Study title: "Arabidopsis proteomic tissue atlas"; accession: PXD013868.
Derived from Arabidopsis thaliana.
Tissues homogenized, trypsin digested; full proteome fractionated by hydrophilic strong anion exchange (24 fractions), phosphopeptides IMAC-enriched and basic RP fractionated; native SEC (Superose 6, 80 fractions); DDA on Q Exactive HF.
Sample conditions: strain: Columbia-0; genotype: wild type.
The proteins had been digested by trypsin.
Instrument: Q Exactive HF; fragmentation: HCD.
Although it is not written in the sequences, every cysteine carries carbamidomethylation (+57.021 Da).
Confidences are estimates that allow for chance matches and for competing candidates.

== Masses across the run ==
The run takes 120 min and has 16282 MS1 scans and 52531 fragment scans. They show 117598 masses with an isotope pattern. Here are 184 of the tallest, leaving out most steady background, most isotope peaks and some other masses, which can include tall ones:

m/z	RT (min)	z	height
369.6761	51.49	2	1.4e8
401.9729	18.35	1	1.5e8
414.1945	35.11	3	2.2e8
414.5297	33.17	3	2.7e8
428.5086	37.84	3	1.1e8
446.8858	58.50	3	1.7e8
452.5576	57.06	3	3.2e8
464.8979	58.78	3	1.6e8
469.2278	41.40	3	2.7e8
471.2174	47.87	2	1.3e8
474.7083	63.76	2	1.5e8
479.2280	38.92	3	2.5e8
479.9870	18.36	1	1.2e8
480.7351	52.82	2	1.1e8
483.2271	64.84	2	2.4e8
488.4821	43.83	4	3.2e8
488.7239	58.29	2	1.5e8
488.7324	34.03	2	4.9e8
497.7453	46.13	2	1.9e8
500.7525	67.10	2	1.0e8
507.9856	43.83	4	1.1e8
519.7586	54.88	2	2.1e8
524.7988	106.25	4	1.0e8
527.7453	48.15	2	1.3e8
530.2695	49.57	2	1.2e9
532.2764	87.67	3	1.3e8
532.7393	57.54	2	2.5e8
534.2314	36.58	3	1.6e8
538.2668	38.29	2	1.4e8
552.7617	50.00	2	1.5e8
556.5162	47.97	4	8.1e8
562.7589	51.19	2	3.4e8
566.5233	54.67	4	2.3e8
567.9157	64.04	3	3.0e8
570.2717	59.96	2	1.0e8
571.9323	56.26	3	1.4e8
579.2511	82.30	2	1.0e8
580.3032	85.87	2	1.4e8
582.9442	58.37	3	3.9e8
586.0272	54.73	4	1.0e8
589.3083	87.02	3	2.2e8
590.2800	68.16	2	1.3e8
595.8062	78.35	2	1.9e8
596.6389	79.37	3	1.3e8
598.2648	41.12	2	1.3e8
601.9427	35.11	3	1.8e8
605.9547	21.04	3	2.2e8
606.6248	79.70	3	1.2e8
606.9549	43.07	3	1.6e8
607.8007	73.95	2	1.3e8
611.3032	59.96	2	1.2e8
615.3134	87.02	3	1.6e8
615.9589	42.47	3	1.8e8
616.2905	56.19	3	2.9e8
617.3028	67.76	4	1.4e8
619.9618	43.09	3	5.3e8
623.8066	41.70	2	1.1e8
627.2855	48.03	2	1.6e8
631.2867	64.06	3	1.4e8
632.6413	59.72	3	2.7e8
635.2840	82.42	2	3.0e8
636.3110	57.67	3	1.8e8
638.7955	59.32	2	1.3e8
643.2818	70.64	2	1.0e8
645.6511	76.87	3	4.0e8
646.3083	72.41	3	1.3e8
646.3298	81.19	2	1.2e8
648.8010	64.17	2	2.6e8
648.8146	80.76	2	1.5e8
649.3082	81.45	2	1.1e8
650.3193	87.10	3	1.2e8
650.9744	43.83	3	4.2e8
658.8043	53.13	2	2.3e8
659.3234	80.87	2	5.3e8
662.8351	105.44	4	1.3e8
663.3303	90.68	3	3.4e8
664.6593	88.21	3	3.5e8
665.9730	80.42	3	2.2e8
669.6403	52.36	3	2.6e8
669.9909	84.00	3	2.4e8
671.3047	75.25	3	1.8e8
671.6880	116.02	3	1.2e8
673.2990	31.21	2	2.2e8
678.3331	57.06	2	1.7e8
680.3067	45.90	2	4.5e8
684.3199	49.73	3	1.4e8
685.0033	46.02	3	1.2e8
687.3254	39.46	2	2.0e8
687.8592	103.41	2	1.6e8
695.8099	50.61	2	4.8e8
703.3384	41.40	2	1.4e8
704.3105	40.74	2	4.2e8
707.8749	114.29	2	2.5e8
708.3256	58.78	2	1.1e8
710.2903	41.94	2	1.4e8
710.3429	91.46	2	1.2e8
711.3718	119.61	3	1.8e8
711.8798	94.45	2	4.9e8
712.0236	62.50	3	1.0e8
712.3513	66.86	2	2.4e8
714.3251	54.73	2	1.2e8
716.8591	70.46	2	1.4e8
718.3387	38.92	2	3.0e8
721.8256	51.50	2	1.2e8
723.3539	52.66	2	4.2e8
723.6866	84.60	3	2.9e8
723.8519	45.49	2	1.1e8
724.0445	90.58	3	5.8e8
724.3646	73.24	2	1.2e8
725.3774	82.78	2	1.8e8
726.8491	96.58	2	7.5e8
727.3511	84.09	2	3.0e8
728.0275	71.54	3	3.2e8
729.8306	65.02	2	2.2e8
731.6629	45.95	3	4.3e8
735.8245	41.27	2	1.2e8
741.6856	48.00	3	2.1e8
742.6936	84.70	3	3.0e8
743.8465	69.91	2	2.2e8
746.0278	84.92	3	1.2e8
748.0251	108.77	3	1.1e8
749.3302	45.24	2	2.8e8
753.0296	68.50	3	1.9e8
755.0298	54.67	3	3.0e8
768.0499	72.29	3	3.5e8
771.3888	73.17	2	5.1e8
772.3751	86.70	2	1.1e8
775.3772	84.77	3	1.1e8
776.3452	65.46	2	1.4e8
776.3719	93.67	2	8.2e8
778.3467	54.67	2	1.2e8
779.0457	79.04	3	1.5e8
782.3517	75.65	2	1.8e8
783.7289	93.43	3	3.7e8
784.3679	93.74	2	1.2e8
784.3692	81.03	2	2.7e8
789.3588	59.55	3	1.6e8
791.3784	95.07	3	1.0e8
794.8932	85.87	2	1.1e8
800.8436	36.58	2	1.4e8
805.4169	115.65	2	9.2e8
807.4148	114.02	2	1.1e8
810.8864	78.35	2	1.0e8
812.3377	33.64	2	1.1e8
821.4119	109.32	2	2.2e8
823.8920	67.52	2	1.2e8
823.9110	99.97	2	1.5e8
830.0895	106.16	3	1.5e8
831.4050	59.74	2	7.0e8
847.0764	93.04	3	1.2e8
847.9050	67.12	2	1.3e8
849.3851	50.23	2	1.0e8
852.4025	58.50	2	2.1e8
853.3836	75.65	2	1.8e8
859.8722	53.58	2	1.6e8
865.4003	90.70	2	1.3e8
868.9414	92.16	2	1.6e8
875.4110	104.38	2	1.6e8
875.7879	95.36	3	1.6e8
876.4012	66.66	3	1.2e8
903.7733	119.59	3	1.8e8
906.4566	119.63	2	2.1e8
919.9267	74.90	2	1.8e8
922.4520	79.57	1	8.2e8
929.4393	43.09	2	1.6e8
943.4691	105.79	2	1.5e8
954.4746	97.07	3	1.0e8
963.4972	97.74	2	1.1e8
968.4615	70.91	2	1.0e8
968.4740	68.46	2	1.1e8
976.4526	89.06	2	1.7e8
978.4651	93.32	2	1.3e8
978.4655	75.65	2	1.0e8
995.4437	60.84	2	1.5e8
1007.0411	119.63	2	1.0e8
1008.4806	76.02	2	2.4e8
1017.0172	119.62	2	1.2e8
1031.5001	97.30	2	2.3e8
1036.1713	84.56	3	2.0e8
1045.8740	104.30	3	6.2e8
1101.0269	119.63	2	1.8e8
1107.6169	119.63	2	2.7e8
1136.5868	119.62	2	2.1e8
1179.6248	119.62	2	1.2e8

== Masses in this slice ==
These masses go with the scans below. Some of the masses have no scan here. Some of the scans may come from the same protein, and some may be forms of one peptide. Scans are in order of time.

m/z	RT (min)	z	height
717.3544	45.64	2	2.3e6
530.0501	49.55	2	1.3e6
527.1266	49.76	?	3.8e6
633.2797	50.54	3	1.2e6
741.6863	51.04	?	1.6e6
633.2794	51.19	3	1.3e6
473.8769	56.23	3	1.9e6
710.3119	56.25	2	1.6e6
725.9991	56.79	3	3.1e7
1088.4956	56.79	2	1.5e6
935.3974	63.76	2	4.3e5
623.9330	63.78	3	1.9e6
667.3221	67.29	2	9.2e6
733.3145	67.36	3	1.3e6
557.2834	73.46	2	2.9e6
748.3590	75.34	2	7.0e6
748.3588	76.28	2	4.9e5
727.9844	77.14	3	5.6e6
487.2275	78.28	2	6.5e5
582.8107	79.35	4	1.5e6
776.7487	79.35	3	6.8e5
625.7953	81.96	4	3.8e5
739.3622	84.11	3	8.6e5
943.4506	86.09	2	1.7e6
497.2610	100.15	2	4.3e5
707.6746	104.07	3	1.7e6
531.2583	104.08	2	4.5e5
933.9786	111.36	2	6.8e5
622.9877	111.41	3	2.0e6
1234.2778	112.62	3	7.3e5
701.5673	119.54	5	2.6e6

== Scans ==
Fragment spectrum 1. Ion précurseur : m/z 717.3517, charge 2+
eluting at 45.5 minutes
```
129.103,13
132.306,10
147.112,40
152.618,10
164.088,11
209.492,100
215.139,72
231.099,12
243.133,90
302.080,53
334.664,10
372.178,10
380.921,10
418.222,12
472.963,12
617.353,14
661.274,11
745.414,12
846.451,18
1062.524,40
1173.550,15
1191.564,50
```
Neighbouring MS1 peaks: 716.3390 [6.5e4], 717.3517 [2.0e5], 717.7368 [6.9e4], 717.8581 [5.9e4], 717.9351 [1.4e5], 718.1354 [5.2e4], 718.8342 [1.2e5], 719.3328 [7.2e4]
Likeliest peptide: LEESETQEEIVK
Confidence: near certain
Source protein: F10B6.11 (Q9LQV9)
Fragment assignments: 129.103 -> y1-H2O, 147.112 -> y1, 215.139 -> a2, 243.133 -> b2, 372.178 -> b3, 617.353 -> y5, 745.414 -> y6, 846.451 -> y7, 1062.524 -> y9, 1173.550 -> y10-H2O, 1191.564 -> y10

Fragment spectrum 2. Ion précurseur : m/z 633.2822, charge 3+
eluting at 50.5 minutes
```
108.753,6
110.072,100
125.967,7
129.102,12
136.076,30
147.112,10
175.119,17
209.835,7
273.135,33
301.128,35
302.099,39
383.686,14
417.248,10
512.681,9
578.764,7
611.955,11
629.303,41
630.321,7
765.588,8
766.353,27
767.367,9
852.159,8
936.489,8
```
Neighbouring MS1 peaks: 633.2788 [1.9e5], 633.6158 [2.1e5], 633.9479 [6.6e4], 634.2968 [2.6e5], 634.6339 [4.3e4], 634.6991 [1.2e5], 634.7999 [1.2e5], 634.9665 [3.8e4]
Likeliest peptide: HYDVNNEM(ox)LHGSFYR
Confidence: very likely
Source protein: Endo-1,4-beta-xylanase 2 (XYN2, O80596)
Fragment assignments: 110.072 -> imm. H, 136.076 -> imm. Y, 175.119 -> y1, 273.135 -> a2, 301.128 -> b2, 383.686 -> y6^2, 629.303 -> y5, 766.353 -> y6

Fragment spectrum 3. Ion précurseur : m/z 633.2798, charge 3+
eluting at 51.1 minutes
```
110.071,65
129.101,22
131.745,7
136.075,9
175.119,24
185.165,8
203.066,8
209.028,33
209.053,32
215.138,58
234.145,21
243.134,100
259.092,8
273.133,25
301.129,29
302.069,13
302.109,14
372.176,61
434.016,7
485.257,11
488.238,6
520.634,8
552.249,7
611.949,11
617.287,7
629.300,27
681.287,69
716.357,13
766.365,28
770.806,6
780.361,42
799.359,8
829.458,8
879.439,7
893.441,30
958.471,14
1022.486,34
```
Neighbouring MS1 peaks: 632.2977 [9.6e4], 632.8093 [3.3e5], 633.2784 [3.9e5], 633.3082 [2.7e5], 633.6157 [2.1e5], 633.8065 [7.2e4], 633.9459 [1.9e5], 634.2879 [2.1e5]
Same precursor as scan 2. Shared peaks include scan 2's b2, y1, y5 and y6.
Likeliest peptide: HYDVNNEM(ox)LHGSFYR
Confidence: very likely
Source protein: Endo-1,4-beta-xylanase 2 (XYN2, O80596)
Fragment assignments: 110.071 -> imm. H, 136.075 -> imm. Y, 175.119 -> y1, 243.134 -> y3^2, 273.133 -> a2, 301.129 -> b2, 485.257 -> y3, 611.949 -> parent-CH4SO^3, 629.300 -> y5, 766.365 -> y6, 799.359 -> y13^2, 879.439 -> y7
Probable co-eluting peptide: IEELVEETM(ox)R (2+), giving 372.176 -> b3, 552.249 -> y4, 681.287 -> y5, 780.361 -> y6, 893.441 -> y7, 1022.486 -> y8

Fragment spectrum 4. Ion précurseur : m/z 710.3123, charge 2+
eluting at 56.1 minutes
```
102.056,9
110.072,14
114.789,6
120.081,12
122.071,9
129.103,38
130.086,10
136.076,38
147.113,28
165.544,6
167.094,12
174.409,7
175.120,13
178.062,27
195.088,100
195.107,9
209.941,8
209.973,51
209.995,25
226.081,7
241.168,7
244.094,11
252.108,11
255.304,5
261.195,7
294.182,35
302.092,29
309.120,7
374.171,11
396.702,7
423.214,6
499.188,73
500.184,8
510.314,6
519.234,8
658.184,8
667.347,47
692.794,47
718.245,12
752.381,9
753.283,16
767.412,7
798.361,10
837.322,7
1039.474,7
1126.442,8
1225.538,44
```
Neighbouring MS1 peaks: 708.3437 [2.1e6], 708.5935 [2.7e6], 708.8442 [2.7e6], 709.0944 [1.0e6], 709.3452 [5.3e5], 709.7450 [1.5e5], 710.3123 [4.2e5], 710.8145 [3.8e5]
Likeliest peptide: GHGENEEPFEFK
Confidence: near certain
Source protein: Peptidyl-prolyl cis-trans isomerase FKBP62 (FKBP62, Q38931)
Fragment assignments: 102.056 -> imm. E, 110.072 -> imm. H, 120.081 -> imm. F, 129.103 -> y1-H2O, 130.086 -> y1-NH3, 147.113 -> y1, 167.094 -> a2, 195.088 -> b2, 252.108 -> b3, 294.182 -> y2, 374.171 -> EPF internal, 667.347 -> y5, 753.283 -> b7, 1039.474 -> y8, 1126.442 -> b10, 1225.538 -> y10

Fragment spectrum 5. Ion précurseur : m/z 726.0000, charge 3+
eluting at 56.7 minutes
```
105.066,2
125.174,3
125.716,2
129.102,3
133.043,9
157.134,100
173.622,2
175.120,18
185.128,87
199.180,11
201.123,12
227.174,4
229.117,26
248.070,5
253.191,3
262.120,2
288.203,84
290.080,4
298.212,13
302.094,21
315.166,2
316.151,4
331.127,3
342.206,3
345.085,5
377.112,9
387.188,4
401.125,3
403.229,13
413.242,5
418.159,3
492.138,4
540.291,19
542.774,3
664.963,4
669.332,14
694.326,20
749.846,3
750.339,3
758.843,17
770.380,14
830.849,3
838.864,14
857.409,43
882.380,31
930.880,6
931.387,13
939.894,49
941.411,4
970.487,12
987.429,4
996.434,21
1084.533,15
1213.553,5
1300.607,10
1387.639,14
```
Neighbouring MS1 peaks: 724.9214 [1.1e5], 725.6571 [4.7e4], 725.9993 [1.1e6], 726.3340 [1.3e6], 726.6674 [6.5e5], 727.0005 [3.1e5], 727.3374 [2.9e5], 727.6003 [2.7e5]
Likeliest peptide: ALIDSCESSENLSTEHDIR
Confidence: near certain
Source protein: aspartyl aminopeptidase (AT9943_LOCUS18332, A0A7G2F5U0)
Fragment assignments: 133.043 -> imm. C(cam), 157.134 -> a2, 175.120 -> y1, 185.128 -> b2, 199.180 -> LI-CO internal, 201.123 -> LS internal, 227.174 -> LI internal, 229.117 -> ID internal, 248.070 -> SC internal, 288.203 -> y2, 290.080 -> CE internal, 298.212 -> b3, 315.166 -> NLS internal, 316.151 -> IDS internal, 331.127 -> SEN internal, 377.112 -> SCE internal, 403.229 -> y3, 413.242 -> b4, 418.159 -> SSEN internal, 492.138 -> DSCE internal, 540.291 -> y4, 542.774 -> y9^2, 669.332 -> y5, 694.326 -> y12^2, 749.846 -> y13-H2O^2, 750.339 -> y13-NH3^2, 758.843 -> y13^2, 770.380 -> y6, 838.864 -> y14^2, 857.409 -> y7, 882.380 -> y15^2, 930.880 -> y16-H2O^2, 931.387 -> y16-NH3^2, 939.894 -> y16^2, 970.487 -> y8, 987.429 -> y17-H2O^2, 996.434 -> y17^2, 1084.533 -> y9, 1300.607 -> y11, 1387.639 -> y12

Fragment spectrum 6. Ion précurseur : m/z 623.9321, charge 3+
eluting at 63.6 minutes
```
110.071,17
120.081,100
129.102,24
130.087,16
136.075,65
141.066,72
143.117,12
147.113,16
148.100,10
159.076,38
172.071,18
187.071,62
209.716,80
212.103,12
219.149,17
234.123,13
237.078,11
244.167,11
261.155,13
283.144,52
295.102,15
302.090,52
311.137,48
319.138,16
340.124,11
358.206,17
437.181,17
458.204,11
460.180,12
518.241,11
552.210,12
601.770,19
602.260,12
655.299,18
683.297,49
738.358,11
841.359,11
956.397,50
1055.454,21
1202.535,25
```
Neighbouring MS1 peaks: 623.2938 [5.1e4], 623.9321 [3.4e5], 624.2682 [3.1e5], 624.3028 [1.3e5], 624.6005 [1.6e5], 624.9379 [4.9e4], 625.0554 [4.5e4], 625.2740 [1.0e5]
Likeliest peptide: ADGNFYFVDADHCPNK
Confidence: near certain
Source protein: Transmembrane protein (AXX17_At2g32450, A0A178VR57)
Fragment assignments: 110.071 -> imm. H, 120.081 -> imm. F, 129.102 -> y1-H2O, 130.087 -> y1-NH3, 136.075 -> imm. Y, 147.113 -> y1, 159.076 -> a2, 172.071 -> GN internal, 187.071 -> b2, 212.103 -> PN internal, 261.155 -> y2, 283.144 -> FY-CO internal, 311.137 -> FY internal, 319.138 -> GNF internal, 340.124 -> b4-H2O, 358.206 -> y3, 458.204 -> FYF internal, 518.241 -> y4, 601.770 -> y10^2, 655.299 -> y5, 683.297 -> y11^2, 841.359 -> y7, 956.397 -> y8, 1055.454 -> y9, 1202.535 -> y10

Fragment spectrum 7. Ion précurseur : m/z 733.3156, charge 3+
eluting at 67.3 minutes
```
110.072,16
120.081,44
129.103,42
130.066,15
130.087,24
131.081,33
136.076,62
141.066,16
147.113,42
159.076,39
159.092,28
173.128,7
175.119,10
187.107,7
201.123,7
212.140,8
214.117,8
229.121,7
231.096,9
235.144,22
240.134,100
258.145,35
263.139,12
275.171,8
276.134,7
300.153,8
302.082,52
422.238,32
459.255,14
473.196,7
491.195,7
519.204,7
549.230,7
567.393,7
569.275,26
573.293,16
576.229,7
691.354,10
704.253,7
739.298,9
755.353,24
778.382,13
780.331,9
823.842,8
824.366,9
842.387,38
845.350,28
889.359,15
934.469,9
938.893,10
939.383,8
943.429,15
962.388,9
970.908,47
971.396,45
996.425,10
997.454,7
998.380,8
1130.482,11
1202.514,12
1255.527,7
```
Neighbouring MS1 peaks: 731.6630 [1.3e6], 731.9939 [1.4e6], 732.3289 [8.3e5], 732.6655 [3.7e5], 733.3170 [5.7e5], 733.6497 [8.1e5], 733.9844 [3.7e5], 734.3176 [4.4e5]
Likeliest peptide: GTVYMSHGYGSDTSWM(ox)FQK
Confidence: near certain
Source protein: Caffeoylshikimate esterase (CSE, Q9C942)
Fragment assignments: 110.072 -> imm. H, 120.081 -> imm. F, 129.103 -> y1-H2O, 130.087 -> y1-NH3, 131.081 -> a2, 136.076 -> imm. Y, 141.066 -> b2-H2O, 147.113 -> y1, 159.076 -> b2, 159.092 -> imm. W, 173.128 -> TV-CO internal, 201.123 -> TV internal, 235.144 -> VY-CO internal, 240.134 -> b3-H2O, 258.145 -> b3, 263.139 -> VY internal, 275.171 -> y2, 276.134 -> FQ internal, 422.238 -> y3, 519.204 -> YMSH internal, 569.275 -> y4, 691.354 -> y5-CH4SO, 755.353 -> y5, 778.382 -> y6-CH4SO, 780.331 -> y13^2, 823.842 -> y14^2, 842.387 -> y6, 943.429 -> y7, 962.388 -> b17^2, 970.908 -> y16^2, 996.425 -> b9, 1202.514 -> y10

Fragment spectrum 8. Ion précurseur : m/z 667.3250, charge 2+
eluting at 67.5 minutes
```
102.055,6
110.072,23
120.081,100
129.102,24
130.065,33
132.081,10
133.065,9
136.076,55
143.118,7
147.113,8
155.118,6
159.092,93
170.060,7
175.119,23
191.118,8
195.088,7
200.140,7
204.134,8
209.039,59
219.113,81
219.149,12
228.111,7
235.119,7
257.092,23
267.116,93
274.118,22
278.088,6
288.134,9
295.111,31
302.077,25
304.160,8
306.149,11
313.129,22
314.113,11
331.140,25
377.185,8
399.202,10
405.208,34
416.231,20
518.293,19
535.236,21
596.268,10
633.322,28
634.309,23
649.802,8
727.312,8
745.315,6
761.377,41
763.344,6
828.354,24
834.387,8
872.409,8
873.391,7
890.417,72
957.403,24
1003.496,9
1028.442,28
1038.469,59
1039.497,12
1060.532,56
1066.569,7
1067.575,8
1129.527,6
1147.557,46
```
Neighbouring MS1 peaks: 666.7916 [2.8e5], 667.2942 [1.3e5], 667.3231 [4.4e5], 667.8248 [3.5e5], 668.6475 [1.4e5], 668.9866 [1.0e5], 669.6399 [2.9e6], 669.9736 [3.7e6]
Likeliest peptide: WSGIEQDITER
Confidence: near certain
Source protein: Endo-1,4-beta-xylanase 2 (XYN2, O80596)
Fragment assignments: 102.055 -> imm. E, 159.092 -> imm. W, 175.119 -> y1, 274.118 -> b2, 304.160 -> y2, 313.129 -> b3-H2O, 331.140 -> b3, 405.208 -> y3, 518.293 -> y4, 633.322 -> y5, 761.377 -> y6, 872.409 -> y7-H2O, 873.391 -> y7-NH3, 890.417 -> y7, 1003.496 -> y8, 1060.532 -> y9, 1129.527 -> y10-H2O, 1147.557 -> y10

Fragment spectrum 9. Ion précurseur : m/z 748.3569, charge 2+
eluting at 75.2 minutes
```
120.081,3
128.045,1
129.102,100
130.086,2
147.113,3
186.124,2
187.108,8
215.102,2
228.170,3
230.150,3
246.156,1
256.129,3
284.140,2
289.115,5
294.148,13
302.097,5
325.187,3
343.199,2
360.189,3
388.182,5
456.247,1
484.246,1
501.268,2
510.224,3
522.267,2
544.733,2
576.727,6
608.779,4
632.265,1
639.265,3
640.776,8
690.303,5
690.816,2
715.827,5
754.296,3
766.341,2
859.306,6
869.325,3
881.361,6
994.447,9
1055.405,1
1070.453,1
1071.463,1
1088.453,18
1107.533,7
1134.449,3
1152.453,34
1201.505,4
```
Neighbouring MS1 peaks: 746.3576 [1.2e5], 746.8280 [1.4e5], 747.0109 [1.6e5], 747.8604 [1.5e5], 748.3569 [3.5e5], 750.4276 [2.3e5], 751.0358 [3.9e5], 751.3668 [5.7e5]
Likeliest peptide: SSNVLLDEDFEAR as its M+1 isotope
Confidence: very likely
Source protein: Serine/threonine-protein kinase BRI1-like 1 (BRL1, Q9ZWC8)
Fragment assignments: 120.081 -> imm. F, 246.156 -> y2, 289.115 -> b3, 360.189 -> a4, 388.182 -> b4, 484.246 -> b5-NH3, 501.268 -> b5, 522.267 -> y4, 766.341 -> y6, 881.361 -> y7, 994.447 -> y8, 1107.533 -> y9

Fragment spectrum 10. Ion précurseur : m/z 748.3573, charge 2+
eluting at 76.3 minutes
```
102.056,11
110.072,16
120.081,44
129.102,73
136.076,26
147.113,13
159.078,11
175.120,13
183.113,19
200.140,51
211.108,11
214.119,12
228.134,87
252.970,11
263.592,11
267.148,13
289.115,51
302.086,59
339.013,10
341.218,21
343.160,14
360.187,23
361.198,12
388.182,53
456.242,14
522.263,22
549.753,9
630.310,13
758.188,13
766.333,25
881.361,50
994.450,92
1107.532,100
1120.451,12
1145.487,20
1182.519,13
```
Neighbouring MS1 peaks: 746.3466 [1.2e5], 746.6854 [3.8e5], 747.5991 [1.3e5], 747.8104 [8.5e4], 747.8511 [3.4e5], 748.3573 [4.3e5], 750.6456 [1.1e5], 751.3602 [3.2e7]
Likeliest peptide: SSNVLLDEDFEAR as its M+1 isotope
Confidence: near certain
Source protein: Serine/threonine-protein kinase BRI1-like 1 (BRL1, Q9ZWC8)
Fragment assignments: 102.056 -> imm. E, 120.081 -> imm. F, 175.120 -> y1, 214.119 -> NV internal, 289.115 -> b3, 360.187 -> a4, 388.182 -> b4, 522.263 -> y4, 766.333 -> y6, 881.361 -> y7, 994.450 -> y8, 1107.532 -> y9

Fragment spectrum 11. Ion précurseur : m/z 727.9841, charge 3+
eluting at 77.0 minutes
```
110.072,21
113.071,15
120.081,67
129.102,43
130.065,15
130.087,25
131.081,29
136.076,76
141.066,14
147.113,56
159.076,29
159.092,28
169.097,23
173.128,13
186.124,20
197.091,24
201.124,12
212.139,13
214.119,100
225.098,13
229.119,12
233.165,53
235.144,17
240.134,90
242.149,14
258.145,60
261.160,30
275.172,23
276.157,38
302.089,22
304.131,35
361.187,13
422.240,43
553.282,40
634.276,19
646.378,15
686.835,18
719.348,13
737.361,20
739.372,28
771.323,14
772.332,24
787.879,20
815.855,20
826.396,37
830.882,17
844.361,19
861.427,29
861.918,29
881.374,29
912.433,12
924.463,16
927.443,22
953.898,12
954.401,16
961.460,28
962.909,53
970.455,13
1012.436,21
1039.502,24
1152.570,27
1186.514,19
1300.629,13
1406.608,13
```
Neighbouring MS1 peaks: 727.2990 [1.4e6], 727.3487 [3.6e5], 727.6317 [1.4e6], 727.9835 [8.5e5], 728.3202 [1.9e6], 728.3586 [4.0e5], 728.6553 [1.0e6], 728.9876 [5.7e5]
Relative to scan 7, the neutral mass is about 15.99 Da lighter. The peaks in common include that scan's b2, b3, y1, y2 and y3. Shifted by that mass, divided by the ion's charge: that scan's b17^2 to 954.401, y4 to 553.282, y5 to 739.372, y6 to 826.396, y7 to 927.443.
Likeliest peptide: GTVYMSHGYGSDTSWMFQK
Confidence: near certain
Source protein: Caffeoylshikimate esterase (CSE, Q9C942)
Fragment assignments: 110.072 -> imm. H, 120.081 -> imm. F, 129.102 -> y1-H2O, 130.087 -> y1-NH3, 131.081 -> a2, 136.076 -> imm. Y, 141.066 -> b2-H2O, 147.113 -> y1, 159.076 -> b2, 159.092 -> imm. W, 173.128 -> TV-CO internal, 201.124 -> TV internal, 225.098 -> SH internal, 240.134 -> b3-H2O, 258.145 -> b3, 275.172 -> y2, 422.240 -> y3, 553.282 -> y4, 739.372 -> y5, 772.332 -> y13^2, 815.855 -> y14^2, 826.396 -> y6, 881.374 -> y15^2, 927.443 -> y7, 953.898 -> y16-H2O^2, 954.401 -> b17^2, 962.909 -> y16^2, 1012.436 -> y17^2, 1186.514 -> y10, 1406.608 -> y12

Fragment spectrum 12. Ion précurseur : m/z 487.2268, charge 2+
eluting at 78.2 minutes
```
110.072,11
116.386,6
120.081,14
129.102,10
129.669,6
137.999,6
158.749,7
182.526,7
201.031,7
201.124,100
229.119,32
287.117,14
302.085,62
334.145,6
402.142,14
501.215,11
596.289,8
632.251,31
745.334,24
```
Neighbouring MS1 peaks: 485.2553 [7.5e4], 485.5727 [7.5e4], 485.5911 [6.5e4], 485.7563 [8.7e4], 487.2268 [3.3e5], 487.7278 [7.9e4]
Likeliest peptide: VEEEEPNK
Confidence: toss-up
Source protein: Fungal lipase-type domain-containing protein (At1g56630, A0A654EKH6), if the peptide is right
Fragment assignments: 129.102 -> y1-H2O, 201.124 -> a2, 229.119 -> b2, 745.334 -> y6

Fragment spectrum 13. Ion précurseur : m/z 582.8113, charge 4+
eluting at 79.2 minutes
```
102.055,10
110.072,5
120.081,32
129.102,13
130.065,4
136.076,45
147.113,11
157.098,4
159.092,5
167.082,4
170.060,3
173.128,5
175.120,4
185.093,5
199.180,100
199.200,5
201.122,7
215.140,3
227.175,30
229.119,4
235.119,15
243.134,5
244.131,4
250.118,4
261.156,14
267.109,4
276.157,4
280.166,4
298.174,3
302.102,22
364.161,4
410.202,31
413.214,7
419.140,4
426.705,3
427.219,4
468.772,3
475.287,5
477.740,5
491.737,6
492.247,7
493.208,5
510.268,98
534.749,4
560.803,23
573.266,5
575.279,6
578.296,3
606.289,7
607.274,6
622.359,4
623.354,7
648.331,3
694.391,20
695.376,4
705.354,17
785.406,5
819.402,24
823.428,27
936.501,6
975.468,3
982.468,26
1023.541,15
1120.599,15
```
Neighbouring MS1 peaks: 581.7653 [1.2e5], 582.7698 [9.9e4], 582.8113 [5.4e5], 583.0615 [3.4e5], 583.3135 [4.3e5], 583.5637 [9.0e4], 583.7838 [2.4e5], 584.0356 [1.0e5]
Likeliest peptide: ILPEEHLVNYPSLEAIPHEK
Confidence: near certain
Source protein: Scar-like domain-containing protein WAVE 5 (WAVE5, Q5XPK0)
Fragment assignments: 102.055 -> imm. E, 110.072 -> imm. H, 129.102 -> y1-H2O, 136.076 -> imm. Y, 147.113 -> y1, 157.098 -> PS-CO internal, 167.082 -> PS-H2O internal, 173.128 -> SL-CO internal, 185.093 -> PS internal, 199.180 -> a2, 201.122 -> SL internal, 215.140 -> LE-CO internal, 227.175 -> b2, 235.119 -> PH internal, 243.134 -> LE internal, 267.109 -> EH internal, 276.157 -> y2, 280.166 -> PSL-H2O internal, 298.174 -> PSL internal, 364.161 -> PHE internal, 413.214 -> y3, 427.219 -> PSLE internal, 493.208 -> PEEH internal, 510.268 -> y4, 560.803 -> y10^2, 606.289 -> PEEHL internal, 623.354 -> y5, 694.391 -> y6, 705.354 -> PEEHLV internal, 823.428 -> y7, 936.501 -> y8, 1023.541 -> y9, 1120.599 -> y10

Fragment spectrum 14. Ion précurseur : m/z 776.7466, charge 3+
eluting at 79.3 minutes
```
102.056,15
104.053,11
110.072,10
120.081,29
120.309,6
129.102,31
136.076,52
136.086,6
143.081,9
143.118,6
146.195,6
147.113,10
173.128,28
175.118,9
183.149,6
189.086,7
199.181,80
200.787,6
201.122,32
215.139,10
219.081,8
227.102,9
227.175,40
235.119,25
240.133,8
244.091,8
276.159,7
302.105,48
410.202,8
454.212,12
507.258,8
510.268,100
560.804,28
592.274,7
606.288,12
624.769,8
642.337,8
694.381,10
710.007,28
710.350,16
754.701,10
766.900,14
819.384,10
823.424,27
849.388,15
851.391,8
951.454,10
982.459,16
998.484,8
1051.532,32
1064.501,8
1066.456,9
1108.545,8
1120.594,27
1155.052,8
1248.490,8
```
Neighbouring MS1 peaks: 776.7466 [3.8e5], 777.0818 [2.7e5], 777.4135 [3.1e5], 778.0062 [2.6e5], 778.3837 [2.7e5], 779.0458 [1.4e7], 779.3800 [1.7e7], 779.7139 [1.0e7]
The same neutral mass as scan 13, in a different charge state and at about the same time. The peaks in common include that scan's b2, y1, y2, y4, y6, y7, y10 and y10^2.
Likeliest peptide: ILPEEHLVNYPSLEAIPHEK
Confidence: very likely
Source protein: Scar-like domain-containing protein WAVE 5 (WAVE5, Q5XPK0)
Fragment assignments: 102.056 -> imm. E, 110.072 -> imm. H, 129.102 -> y1-H2O, 136.076 -> imm. Y, 147.113 -> y1, 173.128 -> SL-CO internal, 199.181 -> a2, 201.122 -> SL internal, 227.102 -> PE internal, 227.175 -> b2, 235.119 -> PH internal, 276.159 -> y2, 510.268 -> y4, 560.804 -> y10^2, 606.288 -> PEEHL internal, 642.337 -> y11^2, 694.381 -> y6, 823.424 -> y7, 1051.532 -> y18^2, 1120.594 -> y10

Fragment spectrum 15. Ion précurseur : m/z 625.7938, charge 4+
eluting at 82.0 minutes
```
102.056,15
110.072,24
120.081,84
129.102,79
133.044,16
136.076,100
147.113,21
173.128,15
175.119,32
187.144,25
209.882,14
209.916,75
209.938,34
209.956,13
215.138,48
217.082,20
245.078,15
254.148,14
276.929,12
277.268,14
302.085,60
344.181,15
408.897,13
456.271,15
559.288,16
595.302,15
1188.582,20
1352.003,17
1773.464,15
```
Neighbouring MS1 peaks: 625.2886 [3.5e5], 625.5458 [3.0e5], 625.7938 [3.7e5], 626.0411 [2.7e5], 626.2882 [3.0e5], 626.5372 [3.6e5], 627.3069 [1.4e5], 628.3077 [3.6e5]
Likeliest peptide: no peptide assigned

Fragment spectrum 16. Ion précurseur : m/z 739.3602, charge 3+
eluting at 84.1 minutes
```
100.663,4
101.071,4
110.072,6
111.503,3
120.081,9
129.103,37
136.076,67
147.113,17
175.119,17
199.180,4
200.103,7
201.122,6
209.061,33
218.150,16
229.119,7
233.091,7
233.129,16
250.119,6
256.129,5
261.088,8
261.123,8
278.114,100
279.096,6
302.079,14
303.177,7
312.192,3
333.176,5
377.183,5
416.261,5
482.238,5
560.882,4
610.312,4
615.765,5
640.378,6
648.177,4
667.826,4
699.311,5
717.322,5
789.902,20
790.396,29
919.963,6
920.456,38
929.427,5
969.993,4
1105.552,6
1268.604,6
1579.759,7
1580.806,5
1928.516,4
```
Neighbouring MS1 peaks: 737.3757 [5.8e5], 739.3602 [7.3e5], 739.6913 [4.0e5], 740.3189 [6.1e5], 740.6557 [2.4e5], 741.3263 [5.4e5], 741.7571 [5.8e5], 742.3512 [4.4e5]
Likeliest peptide: YNVPYPTLYAIESEN(deam)KDAK
Confidence: likely
Source protein: Glutathione S-transferase 3, mitochondrial (At1g65820, F4IBL0), if the peptide is right
Fragment assignments: 129.103 -> y1-H2O, 136.076 -> imm. Y, 147.113 -> y1, 201.122 -> y2-NH3, 218.150 -> y2, 233.129 -> PY-CO internal, 250.119 -> a2, 261.088 -> b2-NH3, 261.123 -> PY internal, 278.114 -> b2, 312.192 -> PTL internal, 333.176 -> y3, 377.183 -> b3, 717.322 -> b6-NH3, 790.396 -> y14^2, 920.456 -> y16^2, 969.993 -> y17^2, 1268.604 -> y11

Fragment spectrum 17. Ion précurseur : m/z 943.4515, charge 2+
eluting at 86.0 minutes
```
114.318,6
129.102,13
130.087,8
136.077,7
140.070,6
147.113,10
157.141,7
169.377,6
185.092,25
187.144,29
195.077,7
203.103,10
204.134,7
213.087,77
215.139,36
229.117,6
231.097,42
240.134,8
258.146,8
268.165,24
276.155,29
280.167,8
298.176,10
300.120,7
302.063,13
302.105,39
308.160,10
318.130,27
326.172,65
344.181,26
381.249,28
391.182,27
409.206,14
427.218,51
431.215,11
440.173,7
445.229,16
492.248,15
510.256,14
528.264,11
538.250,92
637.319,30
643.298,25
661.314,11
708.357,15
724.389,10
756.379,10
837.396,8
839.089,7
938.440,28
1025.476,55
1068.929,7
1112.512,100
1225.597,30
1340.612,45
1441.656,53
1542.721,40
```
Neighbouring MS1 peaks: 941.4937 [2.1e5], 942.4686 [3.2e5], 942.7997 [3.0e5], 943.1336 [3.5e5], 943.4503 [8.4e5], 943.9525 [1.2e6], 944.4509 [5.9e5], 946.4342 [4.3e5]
Likeliest peptide: ETITTDLSSTEAVFDEK
Confidence: near certain
Source protein: Scar-like domain-containing protein WAVE 5 (WAVE5, Q5XPK0)
Fragment assignments: 129.102 -> y1-H2O, 130.087 -> y1-NH3, 147.113 -> y1, 187.144 -> TI-CO internal, 203.103 -> a2, 213.087 -> b2-H2O, 215.139 -> TI internal, 229.117 -> DL internal, 231.097 -> b2, 258.146 -> y2-H2O, 276.155 -> y2, 300.120 -> TTD-H2O internal, 318.130 -> TTD internal, 326.172 -> b3-H2O, 344.181 -> b3, 391.182 -> y3, 427.218 -> b4-H2O, 431.215 -> ITTD internal, 445.229 -> b4, 528.264 -> b5-H2O, 538.250 -> y4, 637.319 -> y5, 643.298 -> b6-H2O, 708.357 -> y6, 756.379 -> b7-H2O, 837.396 -> y7, 938.440 -> y8, 1025.476 -> y9, 1112.512 -> y10, 1225.597 -> y11, 1340.612 -> y12, 1441.656 -> y13, 1542.721 -> y14

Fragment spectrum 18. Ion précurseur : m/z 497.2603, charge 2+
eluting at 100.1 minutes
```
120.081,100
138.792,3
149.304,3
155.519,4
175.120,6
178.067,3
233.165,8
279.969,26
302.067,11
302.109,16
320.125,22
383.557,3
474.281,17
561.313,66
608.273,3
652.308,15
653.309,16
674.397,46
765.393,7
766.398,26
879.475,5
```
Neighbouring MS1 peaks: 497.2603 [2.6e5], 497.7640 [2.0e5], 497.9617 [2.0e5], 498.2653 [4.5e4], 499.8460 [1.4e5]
Likeliest peptide: DGFISWLR
Confidence: near certain
Source protein: F10B6.11 (Q9LQV9)
Fragment assignments: 120.081 -> imm. F, 175.120 -> y1, 302.109 -> b3-H2O, 320.125 -> b3, 474.281 -> y3, 561.313 -> y4, 674.397 -> y5

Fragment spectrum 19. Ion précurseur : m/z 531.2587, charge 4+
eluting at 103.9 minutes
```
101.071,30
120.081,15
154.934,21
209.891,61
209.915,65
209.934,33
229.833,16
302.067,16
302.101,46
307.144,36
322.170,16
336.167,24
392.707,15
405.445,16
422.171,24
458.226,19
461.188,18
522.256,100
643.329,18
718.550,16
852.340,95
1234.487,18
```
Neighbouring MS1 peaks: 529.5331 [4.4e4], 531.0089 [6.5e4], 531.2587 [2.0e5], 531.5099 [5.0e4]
Likeliest peptide: DAHHPLLMQILSDDLDCK as its M+1 isotope
Confidence: very likely
Source protein: aspartyl aminopeptidase (AT9943_LOCUS18332, A0A7G2F5U0)
Fragment assignments: 101.071 -> imm. Q, 307.144 -> y2, 336.167 -> b6^2, 392.707 -> b7^2, 422.171 -> y3, 458.226 -> b8^2, 461.188 -> b4, 522.256 -> b9^2, 852.340 -> y7

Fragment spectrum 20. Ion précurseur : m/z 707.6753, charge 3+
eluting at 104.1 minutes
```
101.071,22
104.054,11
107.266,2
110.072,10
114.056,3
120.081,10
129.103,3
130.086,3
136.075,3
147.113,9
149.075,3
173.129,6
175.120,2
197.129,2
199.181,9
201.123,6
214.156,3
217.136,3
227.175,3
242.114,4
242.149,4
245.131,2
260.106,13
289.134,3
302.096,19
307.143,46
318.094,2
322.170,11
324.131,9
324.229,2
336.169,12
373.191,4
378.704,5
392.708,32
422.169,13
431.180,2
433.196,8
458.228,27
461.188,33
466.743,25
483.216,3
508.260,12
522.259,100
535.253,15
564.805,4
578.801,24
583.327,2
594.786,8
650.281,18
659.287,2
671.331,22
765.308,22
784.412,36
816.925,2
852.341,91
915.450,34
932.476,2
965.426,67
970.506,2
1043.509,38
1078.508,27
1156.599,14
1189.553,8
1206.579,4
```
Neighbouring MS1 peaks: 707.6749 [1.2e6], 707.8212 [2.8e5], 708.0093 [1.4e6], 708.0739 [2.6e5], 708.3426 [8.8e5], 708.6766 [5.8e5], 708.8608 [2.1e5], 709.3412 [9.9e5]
Likeliest peptide: DAHHPLLMQILSDDLDCK
Confidence: near certain
Source protein: aspartyl aminopeptidase (AT9943_LOCUS18332, A0A7G2F5U0)
Fragment assignments: 101.071 -> imm. Q, 104.054 -> imm. M, 110.072 -> imm. H, 129.103 -> y1-H2O, 130.086 -> y1-NH3, 147.113 -> y1, 173.129 -> LS-CO internal, 199.181 -> LL-CO internal, 201.123 -> LS internal, 214.156 -> QI-CO internal, 217.136 -> LM-CO internal, 227.175 -> LL internal, 242.149 -> QI internal, 245.131 -> LM internal, 260.106 -> MQ internal, 289.134 -> y2-H2O, 307.143 -> y2, 318.094 -> SDD internal, 324.131 -> b3, 324.229 -> PLL internal, 336.169 -> b6^2, 373.191 -> LMQ internal, 392.708 -> b7^2, 422.169 -> y3, 431.180 -> LSDD internal, 433.196 -> a4, 458.228 -> b8^2, 461.188 -> b4, 483.216 -> y8^2, 522.259 -> b9^2, 535.253 -> y4, 578.801 -> b10^2, 583.327 -> PLLMQ internal, 594.786 -> y10-H2O^2, 650.281 -> y5, 671.331 -> b6, 765.308 -> y6, 784.412 -> b7, 852.341 -> y7, 915.450 -> b8, 965.426 -> y8, 1043.509 -> b9, 1078.508 -> y9, 1156.599 -> b10

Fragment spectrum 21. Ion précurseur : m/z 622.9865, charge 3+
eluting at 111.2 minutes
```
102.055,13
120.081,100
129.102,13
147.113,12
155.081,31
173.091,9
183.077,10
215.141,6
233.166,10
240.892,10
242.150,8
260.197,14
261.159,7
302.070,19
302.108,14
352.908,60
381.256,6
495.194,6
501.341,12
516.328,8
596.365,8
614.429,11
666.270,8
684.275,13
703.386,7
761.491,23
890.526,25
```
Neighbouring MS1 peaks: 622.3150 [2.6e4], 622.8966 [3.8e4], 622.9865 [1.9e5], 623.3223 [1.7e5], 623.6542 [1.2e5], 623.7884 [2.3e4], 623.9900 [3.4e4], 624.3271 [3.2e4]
Likeliest peptide: EAEDKEFQEFIQLLK
Confidence: very likely
Source protein: Ribonuclease II, chloroplastic/mitochondrial (RNR1, Q6NQJ6)
Fragment assignments: 102.055 -> a1, 120.081 -> imm. F, 129.102 -> y1-H2O, 147.113 -> y1, 173.091 -> a2, 183.077 -> b2-H2O, 233.166 -> FI-CO internal, 242.150 -> IQ internal, 260.197 -> y2, 261.159 -> FI internal, 381.256 -> y6^2, 501.341 -> y4, 614.429 -> y5, 684.275 -> b6-H2O, 703.386 -> y11-NH3^2, 761.491 -> y6, 890.526 -> y7

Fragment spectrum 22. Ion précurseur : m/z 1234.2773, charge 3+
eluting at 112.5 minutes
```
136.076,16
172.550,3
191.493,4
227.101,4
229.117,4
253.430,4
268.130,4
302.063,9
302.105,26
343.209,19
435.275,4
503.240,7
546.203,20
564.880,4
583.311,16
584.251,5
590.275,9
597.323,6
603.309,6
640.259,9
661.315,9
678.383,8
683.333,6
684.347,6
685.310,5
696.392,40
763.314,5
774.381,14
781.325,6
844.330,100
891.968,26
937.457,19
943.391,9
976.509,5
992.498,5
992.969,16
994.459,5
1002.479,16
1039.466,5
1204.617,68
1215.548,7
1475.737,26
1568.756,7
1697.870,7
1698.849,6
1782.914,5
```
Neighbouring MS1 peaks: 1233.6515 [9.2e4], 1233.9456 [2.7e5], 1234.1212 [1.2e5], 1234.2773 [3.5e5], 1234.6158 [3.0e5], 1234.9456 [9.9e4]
Likeliest peptide: VEAPSVIPEDLEVGYVPTSM(ox)GGSYPGLYLASCPAR as its M+3 isotope
Confidence: very likely
Source protein: DNA-directed RNA polymerase I subunit 2 (NRPA2, F4I366)
Fragment assignments: 136.076 -> imm. Y, 227.101 -> PE internal, 229.117 -> b2, 343.209 -> y3, 503.240 -> y4, 583.311 -> b6, 590.275 -> y5, 661.315 -> y6, 678.383 -> b7-H2O, 684.347 -> y12^2, 696.392 -> b7, 774.381 -> y7, 937.457 -> y8, 1204.617 -> y11, 1568.756 -> y15, 1697.870 -> b16

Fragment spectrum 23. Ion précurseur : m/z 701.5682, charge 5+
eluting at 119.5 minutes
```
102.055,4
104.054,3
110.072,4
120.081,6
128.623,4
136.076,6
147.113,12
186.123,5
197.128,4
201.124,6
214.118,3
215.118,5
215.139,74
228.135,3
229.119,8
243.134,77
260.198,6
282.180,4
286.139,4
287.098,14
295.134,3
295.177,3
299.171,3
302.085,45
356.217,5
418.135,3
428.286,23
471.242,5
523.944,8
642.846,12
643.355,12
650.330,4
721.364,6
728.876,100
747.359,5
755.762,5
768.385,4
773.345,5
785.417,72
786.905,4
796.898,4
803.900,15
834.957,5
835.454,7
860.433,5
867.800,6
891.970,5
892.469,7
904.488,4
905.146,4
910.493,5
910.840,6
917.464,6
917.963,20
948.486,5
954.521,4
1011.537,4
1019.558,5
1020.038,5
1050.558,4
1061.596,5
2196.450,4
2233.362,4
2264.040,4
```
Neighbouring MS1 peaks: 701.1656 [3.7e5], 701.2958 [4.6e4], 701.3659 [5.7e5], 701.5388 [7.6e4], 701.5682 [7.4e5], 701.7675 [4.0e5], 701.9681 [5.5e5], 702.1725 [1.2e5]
Likeliest peptide: LEIDGNMLQEAHIAALNVLGDSHDLEKFPALK as its M+2 isotope
Confidence: very likely
Source protein: ATP-dependent DNA helicase homolog RECG1, chloroplastic/mitochondrial (RECG1, F4INA9)
Fragment assignments: 102.055 -> imm. E, 104.054 -> imm. M, 110.072 -> imm. H, 120.081 -> imm. F, 147.113 -> y1, 186.123 -> NV-CO internal, 201.124 -> ID-CO internal, 214.118 -> NV internal, 215.139 -> a2, 228.135 -> LN internal, 229.119 -> ID internal, 243.134 -> b2, 260.198 -> y2, 282.180 -> PAL internal, 286.139 -> IDG internal, 287.098 -> DGN internal, 299.171 -> ALN internal, 356.217 -> b3, 428.286 -> y4, 471.242 -> b4, 523.944 -> y14^3, 642.846 -> y11^2, 728.876 -> y13^2, 768.385 -> b14^2, 773.345 -> b7, 785.417 -> y14^2, 803.900 -> b15^2, 834.957 -> y15^2, 835.454 -> y15^2 M+1, 860.433 -> b16^2, 891.970 -> y16^2, 892.469 -> y16^2 M+1, 910.493 -> y25^3, 917.464 -> b17^2, 917.963 -> b17^2 M+1, 1019.558 -> y19^2

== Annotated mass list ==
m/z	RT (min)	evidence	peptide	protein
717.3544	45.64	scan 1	LEESETQEEIVK	F10B6.11 (Q9LQV9)
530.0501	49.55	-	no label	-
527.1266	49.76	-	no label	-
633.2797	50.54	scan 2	HYDVNNEM(ox)LHGSFYR	XYN2
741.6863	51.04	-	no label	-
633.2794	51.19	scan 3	HYDVNNEM(ox)LHGSFYR	XYN2
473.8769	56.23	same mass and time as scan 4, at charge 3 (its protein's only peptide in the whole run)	GHGENEEPFEFK	FKBP62 (rests on one peptide)
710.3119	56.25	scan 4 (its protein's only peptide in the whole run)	GHGENEEPFEFK	FKBP62 (rests on one peptide)
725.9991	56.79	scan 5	ALIDSCESSENLSTEHDIR	aspartyl aminopeptidase (A0A7G2F5U0)
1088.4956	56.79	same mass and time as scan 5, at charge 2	ALIDSCESSENLSTEHDIR	aspartyl aminopeptidase (A0A7G2F5U0)
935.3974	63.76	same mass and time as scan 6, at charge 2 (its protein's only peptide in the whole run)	ADGNFYFVDADHCPNK	Transmembrane protein (A0A178VR57) (rests on one peptide)
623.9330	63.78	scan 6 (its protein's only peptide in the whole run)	ADGNFYFVDADHCPNK	Transmembrane protein (A0A178VR57) (rests on one peptide)
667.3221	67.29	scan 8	WSGIEQDITER	XYN2
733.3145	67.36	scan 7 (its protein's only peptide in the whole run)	GTVYMSHGYGSDTSWM(ox)FQK	CSE (rests on one peptide)
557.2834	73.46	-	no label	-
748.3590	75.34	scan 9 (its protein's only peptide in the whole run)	SSNVLLDEDFEAR as its M+1 isotope	BRL1 (rests on one peptide)
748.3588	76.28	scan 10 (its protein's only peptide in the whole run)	SSNVLLDEDFEAR as its M+1 isotope	BRL1 (rests on one peptide)
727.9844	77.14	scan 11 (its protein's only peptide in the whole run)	GTVYMSHGYGSDTSWMFQK	CSE (rests on one peptide)
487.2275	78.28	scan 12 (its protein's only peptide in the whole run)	VEEEEPNK (uncertain)	Fungal lipase-type domain-containing protein (A0A654EKH6), if the peptide is right (rests on one peptide)
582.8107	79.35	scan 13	ILPEEHLVNYPSLEAIPHEK	WAVE5
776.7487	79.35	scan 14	ILPEEHLVNYPSLEAIPHEK	WAVE5
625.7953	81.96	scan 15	no label	-
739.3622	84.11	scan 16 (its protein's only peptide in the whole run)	YNVPYPTLYAIESEN(deam)KDAK (uncertain)	Glutathione S-transferase 3, mitochondrial (F4IBL0), if the peptide is right (rests on one peptide)
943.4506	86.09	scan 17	ETITTDLSSTEAVFDEK	WAVE5
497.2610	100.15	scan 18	DGFISWLR	F10B6.11 (Q9LQV9)
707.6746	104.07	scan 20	DAHHPLLMQILSDDLDCK	aspartyl aminopeptidase (A0A7G2F5U0)
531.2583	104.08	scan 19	DAHHPLLMQILSDDLDCK as its M+1 isotope	aspartyl aminopeptidase (A0A7G2F5U0)
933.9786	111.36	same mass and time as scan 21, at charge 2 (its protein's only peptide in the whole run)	EAEDKEFQEFIQLLK	RNR1 (rests on one peptide)
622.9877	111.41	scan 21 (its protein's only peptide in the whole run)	EAEDKEFQEFIQLLK	RNR1 (rests on one peptide)
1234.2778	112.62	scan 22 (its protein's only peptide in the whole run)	VEAPSVIPEDLEVGYVPTSM(ox)GGSYPGLYLASCPAR as its M+3 isotope	NRPA2 (rests on one peptide)
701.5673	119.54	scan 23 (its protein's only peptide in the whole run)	LEIDGNMLQEAHIAALNVLGDSHDLEKFPALK as its M+2 isotope	RECG1 (rests on one peptide)

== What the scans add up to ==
- Scans 1 and 18: 2 peptides of F10B6.11 (Q9LQV9). These scans cover residues 30-37 and 199-210 of its 625 residues.
- Scans 2, 3 and 8: 2 peptides of Endo-1,4-beta-xylanase 2 (XYN2, O80596). These scans cover residues 399-409 and 834-848 of its 1063 residues.
- Scans 5, 19 and 20: 2 peptides of aspartyl aminopeptidase (AT9943_LOCUS18332, A0A7G2F5U0). These scans cover residues 260-277 and 321-339 of its 1216 residues.
- Scans 13, 14 and 17: 2 peptides of Scar-like domain-containing protein WAVE 5 (WAVE5, Q5XPK0). These scans cover residues 610-629 and 1492-1508 of its 2028 residues.